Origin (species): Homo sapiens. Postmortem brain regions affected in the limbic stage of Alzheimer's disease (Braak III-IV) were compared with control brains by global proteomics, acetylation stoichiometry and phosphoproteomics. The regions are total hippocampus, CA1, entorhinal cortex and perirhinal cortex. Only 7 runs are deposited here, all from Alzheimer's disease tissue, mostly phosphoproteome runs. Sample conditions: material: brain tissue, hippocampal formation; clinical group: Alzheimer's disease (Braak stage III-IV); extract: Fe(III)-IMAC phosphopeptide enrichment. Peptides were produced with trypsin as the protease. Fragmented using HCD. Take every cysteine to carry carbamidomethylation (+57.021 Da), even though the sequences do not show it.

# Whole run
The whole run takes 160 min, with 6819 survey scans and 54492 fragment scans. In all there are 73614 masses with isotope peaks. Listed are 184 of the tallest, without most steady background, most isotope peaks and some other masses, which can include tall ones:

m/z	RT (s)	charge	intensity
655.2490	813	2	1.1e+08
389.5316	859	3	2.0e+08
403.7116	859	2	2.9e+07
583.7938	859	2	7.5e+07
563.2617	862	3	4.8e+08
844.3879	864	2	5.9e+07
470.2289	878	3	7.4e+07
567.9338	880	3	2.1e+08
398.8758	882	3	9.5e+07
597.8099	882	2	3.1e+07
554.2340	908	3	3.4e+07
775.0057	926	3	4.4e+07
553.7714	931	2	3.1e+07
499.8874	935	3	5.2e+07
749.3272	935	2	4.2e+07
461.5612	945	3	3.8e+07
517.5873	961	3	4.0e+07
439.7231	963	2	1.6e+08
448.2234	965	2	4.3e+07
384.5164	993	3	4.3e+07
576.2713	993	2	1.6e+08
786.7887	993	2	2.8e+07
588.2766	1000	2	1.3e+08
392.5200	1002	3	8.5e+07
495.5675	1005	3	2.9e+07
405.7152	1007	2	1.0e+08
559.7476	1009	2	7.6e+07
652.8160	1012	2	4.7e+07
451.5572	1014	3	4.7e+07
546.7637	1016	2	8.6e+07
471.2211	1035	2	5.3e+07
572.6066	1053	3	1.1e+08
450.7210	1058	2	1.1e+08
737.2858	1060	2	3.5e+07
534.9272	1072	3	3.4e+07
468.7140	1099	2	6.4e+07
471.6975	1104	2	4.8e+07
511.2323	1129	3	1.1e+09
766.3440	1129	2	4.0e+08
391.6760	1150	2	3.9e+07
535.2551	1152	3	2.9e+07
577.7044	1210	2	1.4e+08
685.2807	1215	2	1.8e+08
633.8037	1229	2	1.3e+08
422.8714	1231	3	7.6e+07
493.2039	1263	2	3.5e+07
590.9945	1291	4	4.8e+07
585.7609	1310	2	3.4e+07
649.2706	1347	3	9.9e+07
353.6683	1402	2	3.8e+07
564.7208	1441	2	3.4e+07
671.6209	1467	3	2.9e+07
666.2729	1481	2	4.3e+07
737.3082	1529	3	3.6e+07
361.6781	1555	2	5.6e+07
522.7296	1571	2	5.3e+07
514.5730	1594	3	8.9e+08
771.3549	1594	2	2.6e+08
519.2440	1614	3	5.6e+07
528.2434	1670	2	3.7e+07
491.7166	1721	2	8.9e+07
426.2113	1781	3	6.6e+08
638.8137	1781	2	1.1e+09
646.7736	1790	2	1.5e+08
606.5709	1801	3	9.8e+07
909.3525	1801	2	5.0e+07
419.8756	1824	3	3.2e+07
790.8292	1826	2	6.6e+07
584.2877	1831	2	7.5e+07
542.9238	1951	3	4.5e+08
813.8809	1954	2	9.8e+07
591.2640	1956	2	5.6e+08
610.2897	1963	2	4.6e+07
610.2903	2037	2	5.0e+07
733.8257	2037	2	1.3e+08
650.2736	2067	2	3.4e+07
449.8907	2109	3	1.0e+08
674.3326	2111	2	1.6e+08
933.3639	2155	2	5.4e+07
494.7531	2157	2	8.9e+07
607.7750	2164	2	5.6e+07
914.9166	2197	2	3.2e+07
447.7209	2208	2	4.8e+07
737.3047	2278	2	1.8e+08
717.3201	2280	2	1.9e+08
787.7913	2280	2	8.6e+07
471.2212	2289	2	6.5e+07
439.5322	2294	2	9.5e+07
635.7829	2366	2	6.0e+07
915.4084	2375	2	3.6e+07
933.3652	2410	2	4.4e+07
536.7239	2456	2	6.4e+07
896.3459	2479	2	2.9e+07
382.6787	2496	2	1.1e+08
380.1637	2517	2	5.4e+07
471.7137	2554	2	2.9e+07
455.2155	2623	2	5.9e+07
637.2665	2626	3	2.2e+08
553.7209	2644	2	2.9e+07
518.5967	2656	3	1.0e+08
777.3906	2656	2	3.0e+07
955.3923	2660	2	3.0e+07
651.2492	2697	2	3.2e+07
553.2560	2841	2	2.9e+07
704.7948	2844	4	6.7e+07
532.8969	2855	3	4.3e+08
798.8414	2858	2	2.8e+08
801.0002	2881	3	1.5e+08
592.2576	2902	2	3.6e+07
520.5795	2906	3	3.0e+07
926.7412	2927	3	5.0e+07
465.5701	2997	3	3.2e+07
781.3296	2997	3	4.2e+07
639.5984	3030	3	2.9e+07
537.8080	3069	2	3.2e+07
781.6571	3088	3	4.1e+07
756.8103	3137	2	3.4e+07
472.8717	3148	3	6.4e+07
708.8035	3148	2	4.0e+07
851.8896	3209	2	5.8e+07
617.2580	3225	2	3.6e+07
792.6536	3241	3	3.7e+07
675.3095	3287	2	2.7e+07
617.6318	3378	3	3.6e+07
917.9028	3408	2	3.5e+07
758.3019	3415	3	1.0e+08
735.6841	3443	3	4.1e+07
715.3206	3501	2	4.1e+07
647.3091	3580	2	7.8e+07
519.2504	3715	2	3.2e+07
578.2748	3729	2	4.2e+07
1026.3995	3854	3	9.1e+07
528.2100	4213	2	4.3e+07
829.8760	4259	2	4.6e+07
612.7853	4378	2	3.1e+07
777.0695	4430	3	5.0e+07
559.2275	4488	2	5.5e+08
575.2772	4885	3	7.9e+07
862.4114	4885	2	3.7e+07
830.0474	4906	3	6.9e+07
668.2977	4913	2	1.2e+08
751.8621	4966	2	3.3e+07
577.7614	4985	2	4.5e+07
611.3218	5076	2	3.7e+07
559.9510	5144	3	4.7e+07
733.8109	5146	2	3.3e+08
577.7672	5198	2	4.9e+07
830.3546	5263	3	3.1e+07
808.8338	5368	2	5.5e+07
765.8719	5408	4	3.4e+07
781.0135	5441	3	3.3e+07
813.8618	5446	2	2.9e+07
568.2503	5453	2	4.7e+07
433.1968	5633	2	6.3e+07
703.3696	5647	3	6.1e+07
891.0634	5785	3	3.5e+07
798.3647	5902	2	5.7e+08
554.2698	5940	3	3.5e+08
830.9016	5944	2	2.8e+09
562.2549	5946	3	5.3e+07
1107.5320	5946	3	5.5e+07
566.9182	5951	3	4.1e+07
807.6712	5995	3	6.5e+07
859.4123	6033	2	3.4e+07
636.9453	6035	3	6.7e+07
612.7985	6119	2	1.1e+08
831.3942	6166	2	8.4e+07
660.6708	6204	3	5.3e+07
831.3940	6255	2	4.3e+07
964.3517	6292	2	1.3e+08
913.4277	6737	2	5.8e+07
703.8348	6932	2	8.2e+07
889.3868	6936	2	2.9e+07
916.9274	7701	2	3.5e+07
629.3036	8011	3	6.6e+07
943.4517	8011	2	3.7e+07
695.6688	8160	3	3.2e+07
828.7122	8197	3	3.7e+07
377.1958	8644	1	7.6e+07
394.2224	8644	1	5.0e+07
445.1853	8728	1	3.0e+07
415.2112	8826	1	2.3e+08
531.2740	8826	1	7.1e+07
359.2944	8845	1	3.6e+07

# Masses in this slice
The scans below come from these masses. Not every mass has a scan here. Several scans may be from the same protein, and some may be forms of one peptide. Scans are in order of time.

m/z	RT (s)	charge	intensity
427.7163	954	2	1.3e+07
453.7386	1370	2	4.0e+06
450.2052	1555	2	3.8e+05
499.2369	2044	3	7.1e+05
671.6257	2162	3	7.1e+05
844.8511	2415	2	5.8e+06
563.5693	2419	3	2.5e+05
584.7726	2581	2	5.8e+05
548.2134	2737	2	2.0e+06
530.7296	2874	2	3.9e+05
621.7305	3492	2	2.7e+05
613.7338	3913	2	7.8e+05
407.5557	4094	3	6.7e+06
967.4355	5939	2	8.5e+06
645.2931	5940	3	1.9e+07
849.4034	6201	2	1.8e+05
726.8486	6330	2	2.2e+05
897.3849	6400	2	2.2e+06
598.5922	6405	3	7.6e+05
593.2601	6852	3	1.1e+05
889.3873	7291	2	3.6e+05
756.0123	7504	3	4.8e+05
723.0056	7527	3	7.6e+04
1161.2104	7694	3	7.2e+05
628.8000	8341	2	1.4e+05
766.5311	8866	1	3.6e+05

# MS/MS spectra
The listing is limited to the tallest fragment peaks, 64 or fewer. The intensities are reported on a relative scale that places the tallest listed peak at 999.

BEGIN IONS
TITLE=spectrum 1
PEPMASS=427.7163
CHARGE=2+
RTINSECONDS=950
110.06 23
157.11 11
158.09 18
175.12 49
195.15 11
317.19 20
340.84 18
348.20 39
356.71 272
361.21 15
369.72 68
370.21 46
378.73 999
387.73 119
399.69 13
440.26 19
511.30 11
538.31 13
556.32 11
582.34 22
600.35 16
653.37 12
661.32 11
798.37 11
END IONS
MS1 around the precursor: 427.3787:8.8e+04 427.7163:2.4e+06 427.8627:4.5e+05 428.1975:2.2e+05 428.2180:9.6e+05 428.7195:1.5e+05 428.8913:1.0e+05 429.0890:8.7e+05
What it could be:
#1 RITS(+79.97)AAR - 0.70
#2 RIT(+79.97)SAAR - 0.30
Too few site-determining ions to place the modification firmly.
Source protein: Glial fibrillary acidic protein (GFAP, P14136)
Identified fragments (first sequence): y(1) at 175.12; y(3) at 317.19; y(1)-H2O at 157.11; y(1)-NH3 at 158.09; y(6)-H3PO4 at 600.35; b(4)-H3PO4 at 440.26; b(5)-H3PO4 at 511.30; b(6)-H3PO4 at 582.34; prec-H3PO4^2+ at 378.73

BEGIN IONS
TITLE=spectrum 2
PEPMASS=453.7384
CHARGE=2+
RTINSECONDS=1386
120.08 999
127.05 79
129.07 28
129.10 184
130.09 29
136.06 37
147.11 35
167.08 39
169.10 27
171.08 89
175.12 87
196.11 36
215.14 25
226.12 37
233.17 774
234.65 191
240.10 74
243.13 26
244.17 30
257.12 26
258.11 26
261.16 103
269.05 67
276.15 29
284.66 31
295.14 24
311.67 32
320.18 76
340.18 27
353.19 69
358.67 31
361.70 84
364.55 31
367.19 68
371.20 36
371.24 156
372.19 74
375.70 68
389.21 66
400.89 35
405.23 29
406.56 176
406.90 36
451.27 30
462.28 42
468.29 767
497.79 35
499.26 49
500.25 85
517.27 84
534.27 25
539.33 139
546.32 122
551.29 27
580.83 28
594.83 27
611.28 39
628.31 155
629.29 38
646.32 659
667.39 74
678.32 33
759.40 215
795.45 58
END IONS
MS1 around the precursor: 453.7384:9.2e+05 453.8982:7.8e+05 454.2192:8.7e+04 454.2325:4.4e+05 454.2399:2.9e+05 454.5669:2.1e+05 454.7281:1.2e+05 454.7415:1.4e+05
What it could be:
#1 FLEQQNK - 0.90
Source protein: Glial fibrillary acidic protein (GFAP, P14136) (or a close relative)
Identified fragments: y(1) at 147.11; y(3) at 389.21; y(4) at 517.27; y(6) at 759.40; b(2) at 261.16; b(5) at 646.32; y(1)-H2O at 129.10; y(1)-NH3 at 130.09; y(3)-H2O at 371.20; y(4)-H2O at 499.26; b(3)-H2O at 372.19; b(4)-H2O at 500.25; b(5)-H2O at 628.31; b(5)-NH3 at 629.29; a(2) at 233.17; internal LE-CO at 215.14; internal EQ-H2O at 240.10; internal LE at 243.13; internal QQ at 257.12; internal EQ at 258.11; imm. F at 120.08

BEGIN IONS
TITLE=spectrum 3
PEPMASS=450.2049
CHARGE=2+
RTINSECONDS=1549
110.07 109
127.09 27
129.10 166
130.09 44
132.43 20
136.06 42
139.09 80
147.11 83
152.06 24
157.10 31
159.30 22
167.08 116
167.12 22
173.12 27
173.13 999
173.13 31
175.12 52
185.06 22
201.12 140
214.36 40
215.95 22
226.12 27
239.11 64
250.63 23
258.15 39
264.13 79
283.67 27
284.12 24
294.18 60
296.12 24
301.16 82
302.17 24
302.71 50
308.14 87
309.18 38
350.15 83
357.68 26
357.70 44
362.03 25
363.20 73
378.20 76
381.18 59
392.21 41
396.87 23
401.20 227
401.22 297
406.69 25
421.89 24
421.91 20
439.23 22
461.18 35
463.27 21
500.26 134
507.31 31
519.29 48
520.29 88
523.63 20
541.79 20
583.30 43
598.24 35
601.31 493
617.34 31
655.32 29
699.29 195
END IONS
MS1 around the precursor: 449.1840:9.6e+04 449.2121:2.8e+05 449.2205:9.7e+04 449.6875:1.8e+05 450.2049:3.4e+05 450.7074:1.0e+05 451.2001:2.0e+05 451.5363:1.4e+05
What it could be:
#1 SITHS(+79.97)FK - 0.85
#2 SLTHS(+79.97)FK - 0.10
Leucine and isoleucine cannot be told apart here.
Source protein: Phytanoyl-CoA dioxygenase domain-containing protein 1 (PHYHD1, Q5SRE7) (or a close relative)
Identified fragments (first sequence): y(1) at 147.11; y(2) at 294.18; y(3) at 461.18; y(4) at 598.24; y(5) at 699.29; y(5)^2+ at 350.15; y(6)^2+ at 406.69; b(2) at 201.12; b(3) at 302.17; b(4) at 439.23; y(1)-H2O at 129.10; y(1)-NH3 at 130.09; y(3)-H3PO4 at 363.20; y(4)-H3PO4 at 500.26; y(4)-H3PO4^2+ at 250.63; y(5)-H3PO4 at 601.31; y(5)-H3PO4^2+ at 301.16; y(6)-H3PO4^2+ at 357.70; b(6)-H3PO4 at 655.32; a(2) at 173.13; prec-H3PO4^2+ at 401.22; internal TH at 239.11; imm. H at 110.07

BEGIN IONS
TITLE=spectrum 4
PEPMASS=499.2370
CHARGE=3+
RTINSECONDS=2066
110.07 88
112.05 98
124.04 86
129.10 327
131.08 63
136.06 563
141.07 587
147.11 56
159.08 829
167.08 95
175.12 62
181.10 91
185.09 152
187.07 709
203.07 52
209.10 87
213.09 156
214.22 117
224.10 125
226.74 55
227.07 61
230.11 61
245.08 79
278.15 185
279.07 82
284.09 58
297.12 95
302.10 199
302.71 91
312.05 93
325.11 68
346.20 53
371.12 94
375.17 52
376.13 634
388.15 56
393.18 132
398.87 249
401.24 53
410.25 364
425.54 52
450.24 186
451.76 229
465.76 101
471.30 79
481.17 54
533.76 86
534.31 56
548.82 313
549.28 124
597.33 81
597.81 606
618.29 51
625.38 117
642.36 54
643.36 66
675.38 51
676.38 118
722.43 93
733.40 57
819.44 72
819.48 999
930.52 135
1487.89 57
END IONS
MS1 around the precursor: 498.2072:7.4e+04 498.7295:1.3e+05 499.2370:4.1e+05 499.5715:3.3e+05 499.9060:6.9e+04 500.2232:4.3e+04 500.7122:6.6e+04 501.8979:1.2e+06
What it could be:
#1 GEDPPT(+79.97)PPPRPQK - 0.99
Source protein: RalBP1-associated Eps domain-containing protein 2 (REPS2, Q8NFH8)
Identified fragments: y(1) at 147.11; y(5) at 625.38; y(6) at 722.43; y(7) at 819.48; y(7)^2+ at 410.25; y(9)^2+ at 549.28; y(10)^2+ at 597.81; y(10)^3+ at 398.87; b(2) at 187.07; b(3) at 302.10; y(1)-H2O at 129.10; y(8)-H3PO4^2+ at 451.76; y(10)-H3PO4^2+ at 548.82; b(3)-H2O at 284.09; a(2) at 159.08; internal DP-CO at 185.09; internal DP at 213.09; internal ED-H2O at 227.07; internal ED at 245.08; internal PT(+79.97) at 279.07; internal PPT(+79.97) at 376.13

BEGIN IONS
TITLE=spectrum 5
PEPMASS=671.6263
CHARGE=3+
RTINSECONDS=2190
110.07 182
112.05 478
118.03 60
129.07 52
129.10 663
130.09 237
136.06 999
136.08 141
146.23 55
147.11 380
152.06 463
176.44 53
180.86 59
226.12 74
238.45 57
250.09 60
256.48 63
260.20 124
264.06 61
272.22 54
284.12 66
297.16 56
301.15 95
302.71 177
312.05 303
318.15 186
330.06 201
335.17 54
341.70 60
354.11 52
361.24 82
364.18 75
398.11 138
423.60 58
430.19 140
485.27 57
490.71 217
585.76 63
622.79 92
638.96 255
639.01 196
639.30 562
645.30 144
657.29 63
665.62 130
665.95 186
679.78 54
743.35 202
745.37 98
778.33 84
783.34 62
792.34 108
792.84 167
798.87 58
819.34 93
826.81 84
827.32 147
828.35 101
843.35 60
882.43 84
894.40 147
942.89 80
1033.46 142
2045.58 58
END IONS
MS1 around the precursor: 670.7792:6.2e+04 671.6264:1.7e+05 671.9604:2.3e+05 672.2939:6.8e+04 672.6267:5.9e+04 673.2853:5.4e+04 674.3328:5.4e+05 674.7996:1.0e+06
What it could be:
#1 KGDEPQASGYHS(+79.97)EGETLK - 0.99
Source protein: Ubiquitin carboxyl-terminal hydrolase 54 (USP54, Q70EL1)
Identified fragments: y(1) at 147.11; y(2) at 260.20; y(3) at 361.24; y(7) at 843.35; y(8)^2+ at 490.71; y(12)^2+ at 679.78; y(14)^2+ at 792.34; y(17)^2+ at 942.89; b(3) at 301.15; b(4) at 430.19; b(10) at 1033.46; b(11)^2+ at 585.76; b(15)^2+ at 826.81; y(1)-H2O at 129.10; y(1)-NH3 at 130.09; y(7)-H3PO4 at 745.37; y(8)-H3PO4 at 882.43; y(14)-H3PO4^2+ at 743.35; y(14)-H2O^2+ at 783.34; b(3)-NH3 at 284.12; b(16)-H3PO4^2+ at 828.35; prec-H3PO4^3+ at 638.96; prec-H2O^3+ at 665.62; prec-NH3^3+ at 665.95; internal PQA at 297.16; imm. H at 110.07; imm. Y at 136.08; prec-H3PO4^3+ isotope at 639.30; y(14)^2+ isotope at 792.84; b(15)^2+ isotope at 827.32

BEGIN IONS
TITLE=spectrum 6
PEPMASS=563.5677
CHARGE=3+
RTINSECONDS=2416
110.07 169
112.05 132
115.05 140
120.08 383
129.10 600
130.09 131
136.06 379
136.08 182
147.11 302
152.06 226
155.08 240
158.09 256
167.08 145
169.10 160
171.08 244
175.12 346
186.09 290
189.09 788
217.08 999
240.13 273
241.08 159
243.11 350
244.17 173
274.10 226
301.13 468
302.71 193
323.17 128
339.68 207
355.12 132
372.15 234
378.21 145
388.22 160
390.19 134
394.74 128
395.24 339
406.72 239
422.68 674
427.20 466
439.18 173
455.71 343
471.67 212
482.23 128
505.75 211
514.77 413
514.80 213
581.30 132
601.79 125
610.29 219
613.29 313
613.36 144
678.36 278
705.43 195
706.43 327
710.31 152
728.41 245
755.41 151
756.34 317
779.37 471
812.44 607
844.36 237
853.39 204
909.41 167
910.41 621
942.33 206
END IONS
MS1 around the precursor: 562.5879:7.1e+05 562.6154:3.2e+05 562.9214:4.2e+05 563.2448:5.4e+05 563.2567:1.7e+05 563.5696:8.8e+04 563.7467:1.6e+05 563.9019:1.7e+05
What it could be:
#1 GGQEPAGAGSPS(+79.97)PPEDR - 0.90
Source protein: Isoform 2 of Protocadherin-1 (PCDH1, Q08174-2)
Identified fragments: y(1) at 175.12; y(5) at 613.29; y(7)^2+ at 439.18; b(2) at 115.05; b(3) at 243.11; b(4) at 372.15; b(11) at 909.41; y(1)-NH3 at 158.09; y(7)-H3PO4 at 779.37; y(7)-H3PO4^2+ at 390.19; y(13)-H3PO4^2+ at 610.29; b(4)-NH3 at 355.12

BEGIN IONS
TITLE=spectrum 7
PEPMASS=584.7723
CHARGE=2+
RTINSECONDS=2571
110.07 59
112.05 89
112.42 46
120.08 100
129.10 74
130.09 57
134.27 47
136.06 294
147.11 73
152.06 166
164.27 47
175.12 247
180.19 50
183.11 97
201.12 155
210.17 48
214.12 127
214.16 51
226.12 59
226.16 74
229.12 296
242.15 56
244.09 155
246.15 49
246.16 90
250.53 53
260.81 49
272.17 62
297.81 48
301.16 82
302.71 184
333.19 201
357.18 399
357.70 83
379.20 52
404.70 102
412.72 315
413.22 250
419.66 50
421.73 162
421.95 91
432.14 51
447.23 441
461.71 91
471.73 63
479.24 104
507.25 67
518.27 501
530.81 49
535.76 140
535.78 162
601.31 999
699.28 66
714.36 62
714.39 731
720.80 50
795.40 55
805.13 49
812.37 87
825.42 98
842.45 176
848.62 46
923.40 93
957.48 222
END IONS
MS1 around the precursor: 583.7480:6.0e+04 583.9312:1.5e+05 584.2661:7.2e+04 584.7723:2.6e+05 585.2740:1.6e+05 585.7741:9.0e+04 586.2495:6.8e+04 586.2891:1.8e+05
What it could be:
#1 LDQLT(+79.97)ANSAR - 0.99
Source protein: Glial fibrillary acidic protein (GFAP, P14136)
Identified fragments: y(1) at 175.12; y(2) at 246.16; y(3) at 333.19; y(4) at 447.23; y(5) at 518.27; y(6) at 699.28; y(7) at 812.37; b(2) at 229.12; b(3) at 357.18; b(8) at 923.40; y(6)-H3PO4 at 601.31; y(6)-H3PO4^2+ at 301.16; y(7)-H3PO4 at 714.39; y(7)-H3PO4^2+ at 357.70; y(8)-H3PO4 at 842.45; y(8)-H3PO4^2+ at 421.73; y(8)-H2O^2+ at 461.71; y(9)-H3PO4 at 957.48; y(9)-H3PO4^2+ at 479.24; a(2) at 201.12; prec-H3PO4^2+ at 535.78; internal QL-CO at 214.16; internal QL at 242.15; internal DQ at 244.09

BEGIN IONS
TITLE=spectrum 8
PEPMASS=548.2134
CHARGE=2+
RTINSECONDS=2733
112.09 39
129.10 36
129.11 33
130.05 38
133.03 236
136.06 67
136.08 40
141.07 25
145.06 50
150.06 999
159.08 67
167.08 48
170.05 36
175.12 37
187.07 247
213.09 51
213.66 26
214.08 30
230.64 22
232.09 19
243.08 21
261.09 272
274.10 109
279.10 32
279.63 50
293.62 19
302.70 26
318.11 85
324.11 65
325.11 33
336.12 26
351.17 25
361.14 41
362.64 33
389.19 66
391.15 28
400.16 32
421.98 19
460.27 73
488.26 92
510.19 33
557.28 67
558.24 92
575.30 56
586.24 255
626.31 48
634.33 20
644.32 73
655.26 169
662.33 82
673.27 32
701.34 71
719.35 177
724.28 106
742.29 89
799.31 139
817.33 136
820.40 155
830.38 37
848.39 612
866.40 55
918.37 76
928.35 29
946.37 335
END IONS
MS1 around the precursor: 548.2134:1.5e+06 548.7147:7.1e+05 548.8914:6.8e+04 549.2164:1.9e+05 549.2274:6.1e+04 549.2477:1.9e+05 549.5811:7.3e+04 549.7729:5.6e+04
What it could be:
#1 RS(+79.97)YVSSGEM - 0.99
Source protein: Glial fibrillary acidic protein (GFAP, P14136)
Identified fragments: y(1) at 150.06; y(2) at 279.10; y(3) at 336.12; y(5) at 510.19; b(2) at 324.11; b(4) at 586.24; b(4)^2+ at 293.62; b(5) at 673.27; b(7) at 817.33; b(8) at 946.37; y(2)-H2O at 261.09; y(3)-H2O at 318.11; b(3)-H3PO4 at 389.19; b(4)-H3PO4 at 488.26; b(5)-H3PO4 at 575.30; b(5)-H2O at 655.26; b(6)-H3PO4 at 662.33; b(6)-H2O at 742.29; b(7)-H3PO4 at 719.35; b(7)-H2O at 799.31; b(7)-H2O^2+ at 400.16; b(8)-H3PO4 at 848.39; b(8)-H2O at 928.35; a(1) at 129.11; a(4) at 558.24; a(8) at 918.37; internal SG at 145.06; internal GE-CO at 159.08; internal GE at 187.07; internal SSG-H2O at 214.08; internal SSG at 232.09; internal SGE at 274.10; internal SSGE at 361.14; imm. R-NH3 at 112.09; imm. Y at 136.08

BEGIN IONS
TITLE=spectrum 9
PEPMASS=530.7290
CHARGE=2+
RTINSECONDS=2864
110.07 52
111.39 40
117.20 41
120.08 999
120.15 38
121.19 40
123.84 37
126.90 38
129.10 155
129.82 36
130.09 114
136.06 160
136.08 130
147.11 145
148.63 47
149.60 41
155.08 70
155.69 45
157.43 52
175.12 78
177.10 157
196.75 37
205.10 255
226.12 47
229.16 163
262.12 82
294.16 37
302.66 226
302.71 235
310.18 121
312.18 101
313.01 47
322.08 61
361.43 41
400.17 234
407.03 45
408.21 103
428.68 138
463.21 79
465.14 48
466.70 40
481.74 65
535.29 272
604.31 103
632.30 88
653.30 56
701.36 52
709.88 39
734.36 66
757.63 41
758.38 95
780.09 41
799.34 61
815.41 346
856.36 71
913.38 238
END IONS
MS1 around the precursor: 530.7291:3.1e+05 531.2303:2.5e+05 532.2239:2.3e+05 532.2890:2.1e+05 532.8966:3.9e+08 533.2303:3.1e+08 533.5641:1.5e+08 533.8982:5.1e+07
What it could be:
#1 FGGPS(+79.97)PQYK - 0.99
Source protein: Ubiquitin carboxyl-terminal hydrolase 54 (USP54, Q70EL1)
Identified fragments: y(1) at 147.11; y(2) at 310.18; y(4) at 535.29; y(6) at 799.34; y(6)^2+ at 400.17; y(7) at 856.36; y(7)^2+ at 428.68; y(8) at 913.38; b(2) at 205.10; b(3) at 262.12; y(1)-H2O at 129.10; y(1)-NH3 at 130.09; y(5)-H3PO4 at 604.31; y(5)-H3PO4^2+ at 302.66; y(6)-H3PO4 at 701.36; y(7)-H3PO4 at 758.38; y(8)-H3PO4 at 815.41; y(8)-H3PO4^2+ at 408.21; b(7)-H3PO4 at 653.30; a(2) at 177.10; prec-H3PO4^2+ at 481.74; internal GP at 155.08; internal PQ at 226.12; internal GPS(+79.97) at 322.08; imm. F at 120.08; imm. Y at 136.08

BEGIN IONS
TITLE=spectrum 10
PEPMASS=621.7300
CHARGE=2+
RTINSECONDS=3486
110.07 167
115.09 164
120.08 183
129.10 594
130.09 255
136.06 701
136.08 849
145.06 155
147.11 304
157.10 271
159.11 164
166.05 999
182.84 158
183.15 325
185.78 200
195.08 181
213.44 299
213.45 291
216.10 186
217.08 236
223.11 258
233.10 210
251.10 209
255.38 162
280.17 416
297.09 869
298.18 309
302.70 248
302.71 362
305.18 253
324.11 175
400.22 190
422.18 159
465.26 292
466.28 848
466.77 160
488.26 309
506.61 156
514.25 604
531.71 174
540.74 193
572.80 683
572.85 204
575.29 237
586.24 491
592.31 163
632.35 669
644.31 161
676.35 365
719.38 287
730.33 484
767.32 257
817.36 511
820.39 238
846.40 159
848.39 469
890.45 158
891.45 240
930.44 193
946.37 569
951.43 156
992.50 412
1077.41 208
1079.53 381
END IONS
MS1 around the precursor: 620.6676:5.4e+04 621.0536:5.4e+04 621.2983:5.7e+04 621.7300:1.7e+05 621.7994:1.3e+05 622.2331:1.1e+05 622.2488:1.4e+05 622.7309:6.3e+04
Against scan 8, this peptide measures about 147.03 Da heavier. Shared peaks include that scan's b(2), b(4) and b(8). Shifted by that mass: scan 8's y(1) to 297.09 (y(2) here).
What it could be:
#1 RS(+79.97)YVSSGEMM(+15.99) - 0.95
Source protein: Glial fibrillary acidic protein (GFAP, P14136)
Identified fragments: y(1) at 166.05; y(2) at 297.09; b(2) at 324.11; b(4) at 586.24; b(8) at 946.37; b(9) at 1077.41; y(2)-CH4SO at 233.10; b(4)-H3PO4 at 488.26; b(5)-H3PO4 at 575.29; b(8)-H3PO4 at 848.39; imm. Y at 136.08

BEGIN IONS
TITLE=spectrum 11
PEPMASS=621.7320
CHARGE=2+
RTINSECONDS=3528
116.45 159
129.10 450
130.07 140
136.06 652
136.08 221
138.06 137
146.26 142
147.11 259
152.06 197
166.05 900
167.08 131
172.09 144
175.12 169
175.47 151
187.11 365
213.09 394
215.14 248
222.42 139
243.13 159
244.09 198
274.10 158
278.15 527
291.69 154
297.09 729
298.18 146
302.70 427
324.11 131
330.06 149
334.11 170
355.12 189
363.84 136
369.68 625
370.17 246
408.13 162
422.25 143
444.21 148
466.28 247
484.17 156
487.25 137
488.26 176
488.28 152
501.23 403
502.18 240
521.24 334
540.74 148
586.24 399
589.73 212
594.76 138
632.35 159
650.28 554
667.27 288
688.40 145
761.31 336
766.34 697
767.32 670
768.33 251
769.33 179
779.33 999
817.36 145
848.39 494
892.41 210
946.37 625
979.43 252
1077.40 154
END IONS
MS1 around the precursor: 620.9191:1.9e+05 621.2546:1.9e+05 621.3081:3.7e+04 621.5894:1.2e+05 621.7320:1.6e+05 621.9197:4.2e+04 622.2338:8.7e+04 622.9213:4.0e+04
What it could be:
#1 RS(+79.97)YVSSGEMM(+15.99) - 0.50
Source protein: Glial fibrillary acidic protein (GFAP, P14136), if the peptide is right
Identified fragments: y(1) at 166.05; y(2) at 297.09; b(2) at 324.11; b(4) at 586.24; b(8) at 946.37; b(9) at 1077.40; y(3)-H2O at 408.13; b(4)-H3PO4 at 488.26; b(8)-H3PO4 at 848.39; b(9)-H3PO4 at 979.43; prec-CH4SO^2+ at 589.73; internal SGE at 274.10; imm. Y at 136.08

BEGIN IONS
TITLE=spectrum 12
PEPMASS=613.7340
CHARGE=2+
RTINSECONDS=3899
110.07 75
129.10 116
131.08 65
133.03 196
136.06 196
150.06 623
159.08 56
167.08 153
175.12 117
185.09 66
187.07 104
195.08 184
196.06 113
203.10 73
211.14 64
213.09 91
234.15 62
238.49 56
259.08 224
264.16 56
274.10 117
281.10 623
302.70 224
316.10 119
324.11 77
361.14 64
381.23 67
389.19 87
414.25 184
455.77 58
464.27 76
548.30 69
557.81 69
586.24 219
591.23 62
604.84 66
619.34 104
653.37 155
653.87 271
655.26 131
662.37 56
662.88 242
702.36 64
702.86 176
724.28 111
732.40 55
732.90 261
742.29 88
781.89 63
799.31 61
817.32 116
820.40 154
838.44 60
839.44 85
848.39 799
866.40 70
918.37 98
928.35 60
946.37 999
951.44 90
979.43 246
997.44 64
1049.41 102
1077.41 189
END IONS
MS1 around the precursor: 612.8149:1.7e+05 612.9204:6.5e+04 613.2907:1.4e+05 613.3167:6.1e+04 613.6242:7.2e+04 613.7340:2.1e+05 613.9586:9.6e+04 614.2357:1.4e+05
Compared with scan 10, the neutral mass is about 15.99 Da lighter. Recurring here: that scan's b(2), b(4), b(8) and b(9). Moved by the same mass: that scan's y(1) to 150.06, y(2) to 281.10.
What it could be:
#1 RS(+79.97)YVSSGEMM - 0.98
Source protein: Glial fibrillary acidic protein (GFAP, P14136)
Identified fragments: y(1) at 150.06; y(2) at 281.10; b(2) at 324.11; b(4) at 586.24; b(7) at 817.32; b(8) at 946.37; b(9) at 1077.41; b(3)-H3PO4 at 389.19; b(5)-H2O at 655.26; b(6)-H2O at 742.29; b(7)-H2O at 799.31; b(8)-H3PO4 at 848.39; b(8)-H2O at 928.35; b(9)-H3PO4 at 979.43; a(8) at 918.37; a(9) at 1049.41; internal GE-CO at 159.08; internal GE at 187.07; internal SGE at 274.10; internal SSGE at 361.14

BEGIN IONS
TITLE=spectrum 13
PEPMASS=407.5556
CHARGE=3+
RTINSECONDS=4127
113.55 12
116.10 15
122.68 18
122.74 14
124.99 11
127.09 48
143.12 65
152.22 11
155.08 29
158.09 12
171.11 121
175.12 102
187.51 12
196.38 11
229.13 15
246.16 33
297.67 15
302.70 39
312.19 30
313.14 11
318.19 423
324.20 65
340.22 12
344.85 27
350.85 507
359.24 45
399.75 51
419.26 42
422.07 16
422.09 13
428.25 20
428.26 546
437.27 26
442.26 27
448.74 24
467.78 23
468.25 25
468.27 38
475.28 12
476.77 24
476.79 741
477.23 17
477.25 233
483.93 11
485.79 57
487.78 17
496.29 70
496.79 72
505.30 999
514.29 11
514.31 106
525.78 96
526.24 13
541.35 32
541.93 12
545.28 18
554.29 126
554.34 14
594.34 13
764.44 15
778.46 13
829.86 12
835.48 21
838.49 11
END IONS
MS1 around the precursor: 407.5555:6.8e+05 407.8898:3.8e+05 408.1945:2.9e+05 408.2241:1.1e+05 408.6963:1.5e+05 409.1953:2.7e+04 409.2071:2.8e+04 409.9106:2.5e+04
What it could be:
#1 LGPGTRLS(+79.97)LAR - 0.80
#2 LGPGT(+79.97)RLSLAR - 0.15
Too few site-determining ions to place the modification firmly.
Source protein: Glial fibrillary acidic protein (GFAP, P14136)
Identified fragments (first sequence): y(1) at 175.12; y(2) at 246.16; y(3) at 359.24; y(4) at 526.24; y(7)^2+ at 448.74; y(8)^2+ at 477.25; y(9)^2+ at 525.78; y(9)^3+ at 350.85; y(10)^2+ at 554.29; b(2) at 171.11; y(1)-NH3 at 158.09; y(2)-NH3 at 229.13; y(4)-H3PO4 at 428.26; y(5)-H3PO4 at 541.35; y(7)-H3PO4^2+ at 399.75; y(8)-H2O^2+ at 468.25; y(9)-H3PO4^2+ at 476.79; y(10)-H3PO4^2+ at 505.30; y(10)-H2O^2+ at 545.28; b(8)-H3PO4 at 764.44; a(2) at 143.12; internal GP-CO at 127.09; internal GP at 155.08

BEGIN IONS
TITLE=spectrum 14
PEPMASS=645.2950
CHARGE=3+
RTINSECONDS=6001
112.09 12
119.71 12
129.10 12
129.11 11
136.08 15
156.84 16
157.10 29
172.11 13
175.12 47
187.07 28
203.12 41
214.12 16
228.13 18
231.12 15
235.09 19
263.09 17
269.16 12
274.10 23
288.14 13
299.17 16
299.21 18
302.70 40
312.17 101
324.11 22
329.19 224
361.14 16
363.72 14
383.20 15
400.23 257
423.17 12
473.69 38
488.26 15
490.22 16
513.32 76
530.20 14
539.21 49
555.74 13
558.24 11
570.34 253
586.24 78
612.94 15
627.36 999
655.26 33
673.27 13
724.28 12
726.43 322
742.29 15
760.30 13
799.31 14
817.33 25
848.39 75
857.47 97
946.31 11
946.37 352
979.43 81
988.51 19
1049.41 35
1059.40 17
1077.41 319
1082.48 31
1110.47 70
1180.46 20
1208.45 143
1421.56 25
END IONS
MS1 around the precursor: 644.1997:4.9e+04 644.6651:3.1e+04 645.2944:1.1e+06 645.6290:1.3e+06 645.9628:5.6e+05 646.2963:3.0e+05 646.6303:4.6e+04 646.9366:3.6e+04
Against scan 12, this peptide measures about 707.41 Da heavier. The peaks in common include that scan's b(2), b(4), b(7), b(8) and b(9). Shifted by that mass: scan 12's y(1) to 857.47 (y(9) here), y(2) to 988.51 (y(10) here).
What it could be:
#1 RS(+79.97)YVSSGEMMVGGLAPGR - 0.99
Source protein: Glial fibrillary acidic protein (GFAP, P14136)
Identified fragments: y(1) at 175.12; y(3) at 329.19; y(4) at 400.23; y(5) at 513.32; y(6) at 570.34; y(7) at 627.36; y(8) at 726.43; y(8)^2+ at 363.72; y(9) at 857.47; y(10) at 988.51; b(2) at 324.11; b(4) at 586.24; b(5) at 673.27; b(6) at 760.30; b(7) at 817.33; b(8) at 946.37; b(8)^2+ at 473.69; b(9) at 1077.41; b(9)^2+ at 539.21; b(10) at 1208.45; b(13) at 1421.56; y(3)-NH3 at 312.17; y(4)-NH3 at 383.20; b(4)-H3PO4 at 488.26; b(5)-H2O at 655.26; b(6)-H2O at 742.29; b(7)-H2O at 799.31; b(8)-H3PO4 at 848.39; b(9)-H3PO4 at 979.43; b(9)-H2O at 1059.40; b(9)-H3PO4^2+ at 490.22; b(9)-H2O^2+ at 530.20; b(10)-H3PO4 at 1110.47; b(10)-H3PO4^2+ at 555.74; a(1) at 129.11; a(4) at 558.24; a(9) at 1049.41; a(10) at 1180.46; internal VG-CO at 129.10; internal VG at 157.10; internal GE at 187.07; internal MV-CO at 203.12; internal VGG at 214.12; internal GGL at 228.13; internal MV at 231.12; internal MM-CO at 235.09; internal MM at 263.09; internal SGE at 274.10; internal MVG at 288.14; internal GGLA at 299.17; internal SSGE at 361.14; imm. R-NH3 at 112.09; imm. Y at 136.08

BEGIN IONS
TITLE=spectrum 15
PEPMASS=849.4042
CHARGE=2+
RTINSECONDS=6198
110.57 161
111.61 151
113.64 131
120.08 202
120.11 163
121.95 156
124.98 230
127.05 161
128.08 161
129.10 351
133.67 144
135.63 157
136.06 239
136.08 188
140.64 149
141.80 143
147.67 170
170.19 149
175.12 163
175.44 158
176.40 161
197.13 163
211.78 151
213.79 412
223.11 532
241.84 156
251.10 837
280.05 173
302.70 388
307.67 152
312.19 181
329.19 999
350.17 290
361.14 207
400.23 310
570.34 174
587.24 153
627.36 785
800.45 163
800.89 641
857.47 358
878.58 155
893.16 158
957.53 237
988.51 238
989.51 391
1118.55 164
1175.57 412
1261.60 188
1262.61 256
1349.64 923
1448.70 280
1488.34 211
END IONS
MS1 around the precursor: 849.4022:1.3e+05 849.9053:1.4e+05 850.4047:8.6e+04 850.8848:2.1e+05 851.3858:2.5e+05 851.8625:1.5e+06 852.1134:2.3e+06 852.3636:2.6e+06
Relative to scan 14, this peptide measures about 236.07 Da lighter. Shared peaks include that scan's y(1), y(3), y(4), y(6), y(7), y(9) and y(10). Shifted by that mass: scan 14's b(4) to 350.17 (b(3) here).
What it could be:
#1 SYVSSGEMMVGGLAPGR - 0.99
Source protein: Glial fibrillary acidic protein (GFAP, P14136)
Identified fragments: y(1) at 175.12; y(3) at 329.19; y(4) at 400.23; y(6) at 570.34; y(7) at 627.36; y(9) at 857.47; y(10) at 988.51; y(13) at 1261.60; b(2) at 251.10; b(3) at 350.17; a(2) at 223.11; internal SSGE at 361.14; imm. Y at 136.08; y(13) isotope at 1262.61

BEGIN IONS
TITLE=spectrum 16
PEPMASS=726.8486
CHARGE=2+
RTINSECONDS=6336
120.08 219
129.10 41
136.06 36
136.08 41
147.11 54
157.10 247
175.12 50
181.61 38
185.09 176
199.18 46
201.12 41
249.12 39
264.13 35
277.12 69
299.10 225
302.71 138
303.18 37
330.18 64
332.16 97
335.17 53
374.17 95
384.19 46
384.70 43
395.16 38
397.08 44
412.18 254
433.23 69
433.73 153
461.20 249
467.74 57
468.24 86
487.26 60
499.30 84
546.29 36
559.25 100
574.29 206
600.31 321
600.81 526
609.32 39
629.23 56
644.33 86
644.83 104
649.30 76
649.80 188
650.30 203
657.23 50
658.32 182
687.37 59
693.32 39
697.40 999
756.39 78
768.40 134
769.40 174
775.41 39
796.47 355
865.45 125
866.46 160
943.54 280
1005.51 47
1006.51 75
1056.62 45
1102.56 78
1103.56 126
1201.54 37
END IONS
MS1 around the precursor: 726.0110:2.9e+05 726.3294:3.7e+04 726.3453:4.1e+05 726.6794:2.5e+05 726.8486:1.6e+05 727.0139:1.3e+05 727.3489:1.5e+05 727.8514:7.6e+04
What it could be:
#1 DNS(+79.97)LFVPTPVQR - 0.99
Source protein: Phytanoyl-CoA dioxygenase domain-containing protein 1 (PHYHD1, Q5SRE7)
Identified fragments: y(1) at 175.12; y(2) at 303.18; y(4) at 499.30; y(6) at 697.40; y(7) at 796.47; y(8) at 943.54; y(9) at 1056.62; b(3) at 397.08; b(5) at 657.23; b(3)-H3PO4 at 299.10; b(4)-H3PO4 at 412.18; b(5)-H3PO4 at 559.25; b(6)-H3PO4 at 658.32; a(5) at 629.23; imm. F at 120.08

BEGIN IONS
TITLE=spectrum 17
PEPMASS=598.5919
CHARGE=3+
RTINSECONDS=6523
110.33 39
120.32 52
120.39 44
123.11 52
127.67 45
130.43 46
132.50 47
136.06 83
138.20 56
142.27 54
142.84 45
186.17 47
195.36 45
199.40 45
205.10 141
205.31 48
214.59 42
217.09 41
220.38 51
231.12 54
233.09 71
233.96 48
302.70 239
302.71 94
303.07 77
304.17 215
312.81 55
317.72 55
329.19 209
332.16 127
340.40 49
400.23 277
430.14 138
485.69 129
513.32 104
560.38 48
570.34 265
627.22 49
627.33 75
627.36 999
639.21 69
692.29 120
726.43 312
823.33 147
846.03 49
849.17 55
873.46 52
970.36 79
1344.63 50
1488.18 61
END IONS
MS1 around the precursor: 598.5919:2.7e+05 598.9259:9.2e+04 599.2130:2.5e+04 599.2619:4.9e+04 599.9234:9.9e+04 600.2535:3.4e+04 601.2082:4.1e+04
Relative to scan 15, this peptide measures about 95.96 Da heavier. Recurring here: that scan's y(3), y(4), y(6) and y(7).
What it could be:
#1 S(+79.97)YVSSGEMM(+15.99)VGGLAPGR - 0.98
Source protein: Glial fibrillary acidic protein (GFAP, P14136)
Identified fragments: y(3) at 329.19; y(4) at 400.23; y(5) at 513.32; y(6) at 570.34; y(7) at 627.36; y(8) at 726.43; y(9) at 873.46; b(3) at 430.14; b(2)-H3PO4 at 233.09; b(3)-H3PO4 at 332.16; b(7)-H3PO4 at 692.29; b(8)-H3PO4 at 823.33; b(9)-H3PO4 at 970.36; a(2) at 303.07

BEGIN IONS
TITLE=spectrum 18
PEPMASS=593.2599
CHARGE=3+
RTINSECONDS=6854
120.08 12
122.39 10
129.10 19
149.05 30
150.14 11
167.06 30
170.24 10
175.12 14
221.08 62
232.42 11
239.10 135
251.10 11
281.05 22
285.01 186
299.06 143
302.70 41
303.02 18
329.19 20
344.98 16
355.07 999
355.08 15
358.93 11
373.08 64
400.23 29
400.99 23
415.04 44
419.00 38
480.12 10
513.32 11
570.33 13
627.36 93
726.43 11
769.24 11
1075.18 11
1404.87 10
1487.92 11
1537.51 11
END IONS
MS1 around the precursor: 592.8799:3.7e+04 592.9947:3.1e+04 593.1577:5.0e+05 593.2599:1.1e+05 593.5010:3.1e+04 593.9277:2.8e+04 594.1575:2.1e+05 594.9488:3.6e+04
What it could be:
#1 SYVS(+79.97)SGEMMVGGLAPGR - 0.45
#2 SYVSS(+79.97)GEMMVGGLAPGR - 0.35
Too few site-determining ions to place the modification firmly.
Source protein: Glial fibrillary acidic protein (GFAP, P14136)
Identified fragments (first sequence): y(1) at 175.12; y(3) at 329.19; y(4) at 400.23; y(5) at 513.32; y(6) at 570.33; y(7) at 627.36; y(8) at 726.43; b(2) at 251.10

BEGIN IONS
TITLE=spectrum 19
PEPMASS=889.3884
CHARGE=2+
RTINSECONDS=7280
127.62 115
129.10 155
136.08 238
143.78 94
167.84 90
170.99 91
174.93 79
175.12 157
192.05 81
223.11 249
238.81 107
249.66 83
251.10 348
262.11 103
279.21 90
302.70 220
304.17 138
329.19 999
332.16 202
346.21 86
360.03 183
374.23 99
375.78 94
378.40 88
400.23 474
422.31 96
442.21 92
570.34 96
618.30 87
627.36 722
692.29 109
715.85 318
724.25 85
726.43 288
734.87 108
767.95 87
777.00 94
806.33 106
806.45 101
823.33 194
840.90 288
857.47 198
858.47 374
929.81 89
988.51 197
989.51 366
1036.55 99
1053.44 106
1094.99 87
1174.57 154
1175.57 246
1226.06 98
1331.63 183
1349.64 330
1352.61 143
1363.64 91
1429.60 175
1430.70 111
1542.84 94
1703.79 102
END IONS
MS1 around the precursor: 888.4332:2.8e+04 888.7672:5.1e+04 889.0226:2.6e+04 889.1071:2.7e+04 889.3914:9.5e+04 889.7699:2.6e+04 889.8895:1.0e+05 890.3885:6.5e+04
Relative to scan 17, the neutral mass is about 15.99 Da lighter. Shared peaks include that scan's y(3), y(4), y(6), y(7) and y(8). Shifted by that mass: that scan's y(9) to 857.47.
What it could be:
#1 SYVS(+79.97)SGEMMVGGLAPGR - 0.55
#2 SYVSS(+79.97)GEMMVGGLAPGR - 0.35
#3 S(+79.97)YVSSGEMMVGGLAPGR - 0.10
Too few site-determining ions to place the modification firmly.
Source protein: Glial fibrillary acidic protein (GFAP, P14136)
Identified fragments (first sequence): y(1) at 175.12; y(3) at 329.19; y(4) at 400.23; y(6) at 570.34; y(7) at 627.36; y(8) at 726.43; y(9) at 857.47; y(10) at 988.51; y(12) at 1174.57; b(2) at 251.10; b(3)-H2O at 332.16; b(7)-H3PO4 at 692.29; b(8)-H3PO4 at 823.33; b(10)-H3PO4 at 1053.44; a(2) at 223.11; imm. Y at 136.08

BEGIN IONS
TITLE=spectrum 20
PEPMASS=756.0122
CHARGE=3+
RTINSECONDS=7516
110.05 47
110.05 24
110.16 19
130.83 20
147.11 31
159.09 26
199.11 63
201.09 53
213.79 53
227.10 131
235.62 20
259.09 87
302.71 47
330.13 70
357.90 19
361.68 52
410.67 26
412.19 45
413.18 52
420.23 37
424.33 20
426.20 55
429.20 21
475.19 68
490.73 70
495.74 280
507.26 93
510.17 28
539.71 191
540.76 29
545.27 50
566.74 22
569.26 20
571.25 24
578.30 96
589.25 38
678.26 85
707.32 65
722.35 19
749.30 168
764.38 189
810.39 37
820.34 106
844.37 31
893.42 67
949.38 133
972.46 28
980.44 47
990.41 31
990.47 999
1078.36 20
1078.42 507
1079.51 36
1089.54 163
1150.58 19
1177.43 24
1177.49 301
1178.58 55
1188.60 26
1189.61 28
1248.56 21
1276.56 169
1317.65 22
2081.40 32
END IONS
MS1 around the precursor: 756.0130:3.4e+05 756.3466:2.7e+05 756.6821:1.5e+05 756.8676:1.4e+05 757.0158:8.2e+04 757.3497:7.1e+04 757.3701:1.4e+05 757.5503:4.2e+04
What it could be:
#1 DRAS(+79.97)PAAAEEVVPEWASCLK - 0.99
Source protein: Synaptopodin (SYNPO, Q8N3V7)
Identified fragments: y(1) at 147.11; y(3) at 420.23; y(4) at 507.26; y(5) at 578.30; y(6) at 764.38; y(7) at 893.42; y(8) at 990.47; y(8)^2+ at 495.74; y(9) at 1089.54; y(9)^2+ at 545.27; y(10) at 1188.60; y(11) at 1317.65; b(4) at 510.17; b(6) at 678.26; b(7) at 749.30; b(8) at 820.34; b(8)^2+ at 410.67; b(9) at 949.38; b(9)^2+ at 475.19; b(10) at 1078.42; b(10)^2+ at 539.71; b(11) at 1177.49; b(11)^2+ at 589.25; b(12) at 1276.56; y(8)-H2O at 972.46; b(4)-H3PO4 at 412.19; b(8)-H3PO4 at 722.35; b(8)-H3PO4^2+ at 361.68; b(9)-H3PO4^2+ at 426.20; b(10)-H3PO4 at 980.44; b(10)-H3PO4^2+ at 490.73; b(11)-H3PO4 at 1079.51; b(12)-H3PO4 at 1178.58; a(12) at 1248.56; internal PE-CO at 199.11; internal AE at 201.09; internal PE at 227.10; internal EE at 259.09; internal AEE at 330.13; internal PEW at 413.18; internal AEEV at 429.20; internal PAAAEE at 569.26; internal PEWAS at 571.25; imm. W at 159.09; y(10) isotope at 1189.61

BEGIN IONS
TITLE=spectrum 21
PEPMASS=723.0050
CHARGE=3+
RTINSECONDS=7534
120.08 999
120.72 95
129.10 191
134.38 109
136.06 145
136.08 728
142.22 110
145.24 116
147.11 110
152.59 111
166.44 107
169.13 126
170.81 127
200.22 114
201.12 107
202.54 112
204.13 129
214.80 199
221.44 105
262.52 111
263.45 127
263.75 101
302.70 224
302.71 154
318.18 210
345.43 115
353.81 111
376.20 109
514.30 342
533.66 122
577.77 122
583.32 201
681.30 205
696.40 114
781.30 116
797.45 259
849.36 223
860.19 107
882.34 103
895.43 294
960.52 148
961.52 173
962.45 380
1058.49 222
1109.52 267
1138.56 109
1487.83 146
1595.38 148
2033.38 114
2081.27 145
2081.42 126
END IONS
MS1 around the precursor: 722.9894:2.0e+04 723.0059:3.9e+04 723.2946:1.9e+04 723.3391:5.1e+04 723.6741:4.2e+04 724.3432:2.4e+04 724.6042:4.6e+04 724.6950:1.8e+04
What it could be:
#1 DKPTYDEIFYTLS(+79.97)PVNGK - 0.99
Source protein: EH domain-containing protein 1 (EHD1, Q9H4M9)
Identified fragments: y(1) at 147.11; y(2) at 204.13; y(3) at 318.18; y(5) at 514.30; y(6) at 681.30; y(8) at 895.43; y(9) at 1058.49; b(7) at 849.36; b(8) at 962.45; b(9) at 1109.52; y(1)-H2O at 129.10; y(6)-H3PO4 at 583.32; y(7)-H3PO4 at 696.40; y(8)-H3PO4 at 797.45; y(9)-H3PO4 at 960.52; imm. F at 120.08; imm. Y at 136.08; y(9)-H3PO4 isotope at 961.52

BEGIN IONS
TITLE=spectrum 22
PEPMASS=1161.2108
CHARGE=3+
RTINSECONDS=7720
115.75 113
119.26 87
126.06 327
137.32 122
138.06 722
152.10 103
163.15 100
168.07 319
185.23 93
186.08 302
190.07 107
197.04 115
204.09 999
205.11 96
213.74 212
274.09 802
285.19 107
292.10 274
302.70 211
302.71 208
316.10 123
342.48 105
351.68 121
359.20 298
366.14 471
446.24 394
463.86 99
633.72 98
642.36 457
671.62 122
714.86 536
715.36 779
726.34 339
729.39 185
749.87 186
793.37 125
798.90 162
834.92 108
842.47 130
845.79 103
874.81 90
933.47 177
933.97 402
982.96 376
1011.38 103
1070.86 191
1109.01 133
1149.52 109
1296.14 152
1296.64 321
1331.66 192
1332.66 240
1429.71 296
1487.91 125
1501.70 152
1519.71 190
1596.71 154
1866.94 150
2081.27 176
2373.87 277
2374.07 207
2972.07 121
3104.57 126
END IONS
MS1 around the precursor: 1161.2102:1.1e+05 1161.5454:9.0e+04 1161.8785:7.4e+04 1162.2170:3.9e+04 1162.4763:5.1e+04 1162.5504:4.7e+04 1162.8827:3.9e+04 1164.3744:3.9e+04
What it could be:
#1 SSPGLYTSPGQDSLQPTAVS(+79.97)PPYGGDISPVSPSR - 0.90
Source protein: Synaptopodin (SYNPO, Q8N3V7)
Identified fragments: y(3) at 359.20; y(4) at 446.24; y(6) at 642.36; y(7) at 729.39; y(8) at 842.47; y(13) at 1331.66; y(14)^2+ at 714.86; b(8) at 793.37; y(16)-H3PO4^2+ at 798.90; y(19)-H3PO4^2+ at 933.47; y(26)-H3PO4^2+ at 1296.14; y(14)^2+ isotope at 715.36; y(26)-H3PO4^2+ isotope at 1296.64; y(13) isotope at 1332.66

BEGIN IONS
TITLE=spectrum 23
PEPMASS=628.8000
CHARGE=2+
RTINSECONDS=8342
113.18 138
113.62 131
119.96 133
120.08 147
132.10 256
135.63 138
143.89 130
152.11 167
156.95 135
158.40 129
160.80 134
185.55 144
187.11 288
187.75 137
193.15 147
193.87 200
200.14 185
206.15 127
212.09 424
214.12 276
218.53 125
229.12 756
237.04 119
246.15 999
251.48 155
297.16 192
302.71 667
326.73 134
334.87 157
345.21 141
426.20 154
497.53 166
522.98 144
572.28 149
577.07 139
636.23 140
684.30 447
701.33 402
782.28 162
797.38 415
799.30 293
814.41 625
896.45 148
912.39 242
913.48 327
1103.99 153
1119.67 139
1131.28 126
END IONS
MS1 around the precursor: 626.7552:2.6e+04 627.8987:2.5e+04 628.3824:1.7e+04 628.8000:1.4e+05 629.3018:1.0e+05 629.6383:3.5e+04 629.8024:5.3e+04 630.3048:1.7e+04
What it could be:
#1 QFVS(+79.97)QELVNL - 0.99
Source protein: Alpha/beta hydrolase domain-containing protein 17B (ABHD17B, Q5VST6)
Identified fragments: y(1) at 132.10; y(2) at 246.15; y(3) at 345.21; b(6) at 799.30; b(7) at 912.39; y(2)-NH3 at 229.12; b(5)-H3PO4 at 572.28; b(6)-H3PO4 at 701.33; b(6)-NH3 at 782.28; b(7)-H3PO4 at 814.41; b(8)-H3PO4 at 913.48; imm. F at 120.08

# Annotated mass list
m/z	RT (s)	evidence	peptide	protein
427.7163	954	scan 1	RITS(+79.97)AAR (site uncertain)	GFAP
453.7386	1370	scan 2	FLEQQNK	GFAP (or a close relative)
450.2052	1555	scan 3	SITHS(+79.97)FK	PHYHD1 (or a close relative)
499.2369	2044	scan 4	GEDPPT(+79.97)PPPRPQK	REPS2
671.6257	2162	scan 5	KGDEPQASGYHS(+79.97)EGETLK	USP54
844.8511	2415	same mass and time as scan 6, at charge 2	GGQEPAGAGSPS(+79.97)PPEDR	PCDH1
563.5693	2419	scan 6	GGQEPAGAGSPS(+79.97)PPEDR	PCDH1
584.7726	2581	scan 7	LDQLT(+79.97)ANSAR	GFAP
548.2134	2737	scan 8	RS(+79.97)YVSSGEM	GFAP
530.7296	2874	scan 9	FGGPS(+79.97)PQYK	USP54
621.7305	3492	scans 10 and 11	RS(+79.97)YVSSGEMM(+15.99)	GFAP
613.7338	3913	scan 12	RS(+79.97)YVSSGEMM	GFAP
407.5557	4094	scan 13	LGPGTRLS(+79.97)LAR (site uncertain)	GFAP
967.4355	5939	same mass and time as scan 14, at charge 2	RS(+79.97)YVSSGEMMVGGLAPGR	GFAP
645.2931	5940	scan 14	RS(+79.97)YVSSGEMMVGGLAPGR	GFAP
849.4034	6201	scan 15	SYVSSGEMMVGGLAPGR	GFAP
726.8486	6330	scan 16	DNS(+79.97)LFVPTPVQR	PHYHD1
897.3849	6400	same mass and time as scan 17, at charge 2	S(+79.97)YVSSGEMM(+15.99)VGGLAPGR	GFAP
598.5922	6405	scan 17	S(+79.97)YVSSGEMM(+15.99)VGGLAPGR	GFAP
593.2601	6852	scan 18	SYVS(+79.97)SGEMMVGGLAPGR (site uncertain)	GFAP
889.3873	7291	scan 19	SYVS(+79.97)SGEMMVGGLAPGR (site uncertain)	GFAP
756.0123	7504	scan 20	DRAS(+79.97)PAAAEEVVPEWASCLK	SYNPO
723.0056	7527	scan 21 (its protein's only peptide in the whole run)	DKPTYDEIFYTLS(+79.97)PVNGK	EHD1 (rests on one peptide)
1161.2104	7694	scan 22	SSPGLYTSPGQDSLQPTAVS(+79.97)PPYGGDISPVSPSR	SYNPO
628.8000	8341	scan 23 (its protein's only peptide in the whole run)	QFVS(+79.97)QELVNL	ABHD17B (rests on one peptide)
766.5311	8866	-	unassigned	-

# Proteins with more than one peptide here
- Scans 1, 2, 7, 8, 10, 12, 13, 14, 15, 17, 18 and 19: 8 peptides of Glial fibrillary acidic protein (GFAP, P14136). These scans cover residues 5-29, 31-41, 89-95 and 127-136 of its 432 residues. 1 of the peptides could also come from a close relative. Scan 11 may belong here too.
- Scans 3 and 16: 2 peptides of Phytanoyl-CoA dioxygenase domain-containing protein 1 (PHYHD1, Q5SRE7). These scans cover residues 116-122 and 223-234 of its 291 residues. 1 of the peptides could also come from a close relative.
- Scans 5 and 9: 2 peptides of Ubiquitin carboxyl-terminal hydrolase 54 (USP54, Q70EL1). These scans cover residues 470-487 and 628-636 of its 1684 residues.
- Scans 20 and 22: 2 peptides of Synaptopodin (SYNPO, Q8N3V7). These scans cover residues 682-701 and 863-896 of its 929 residues.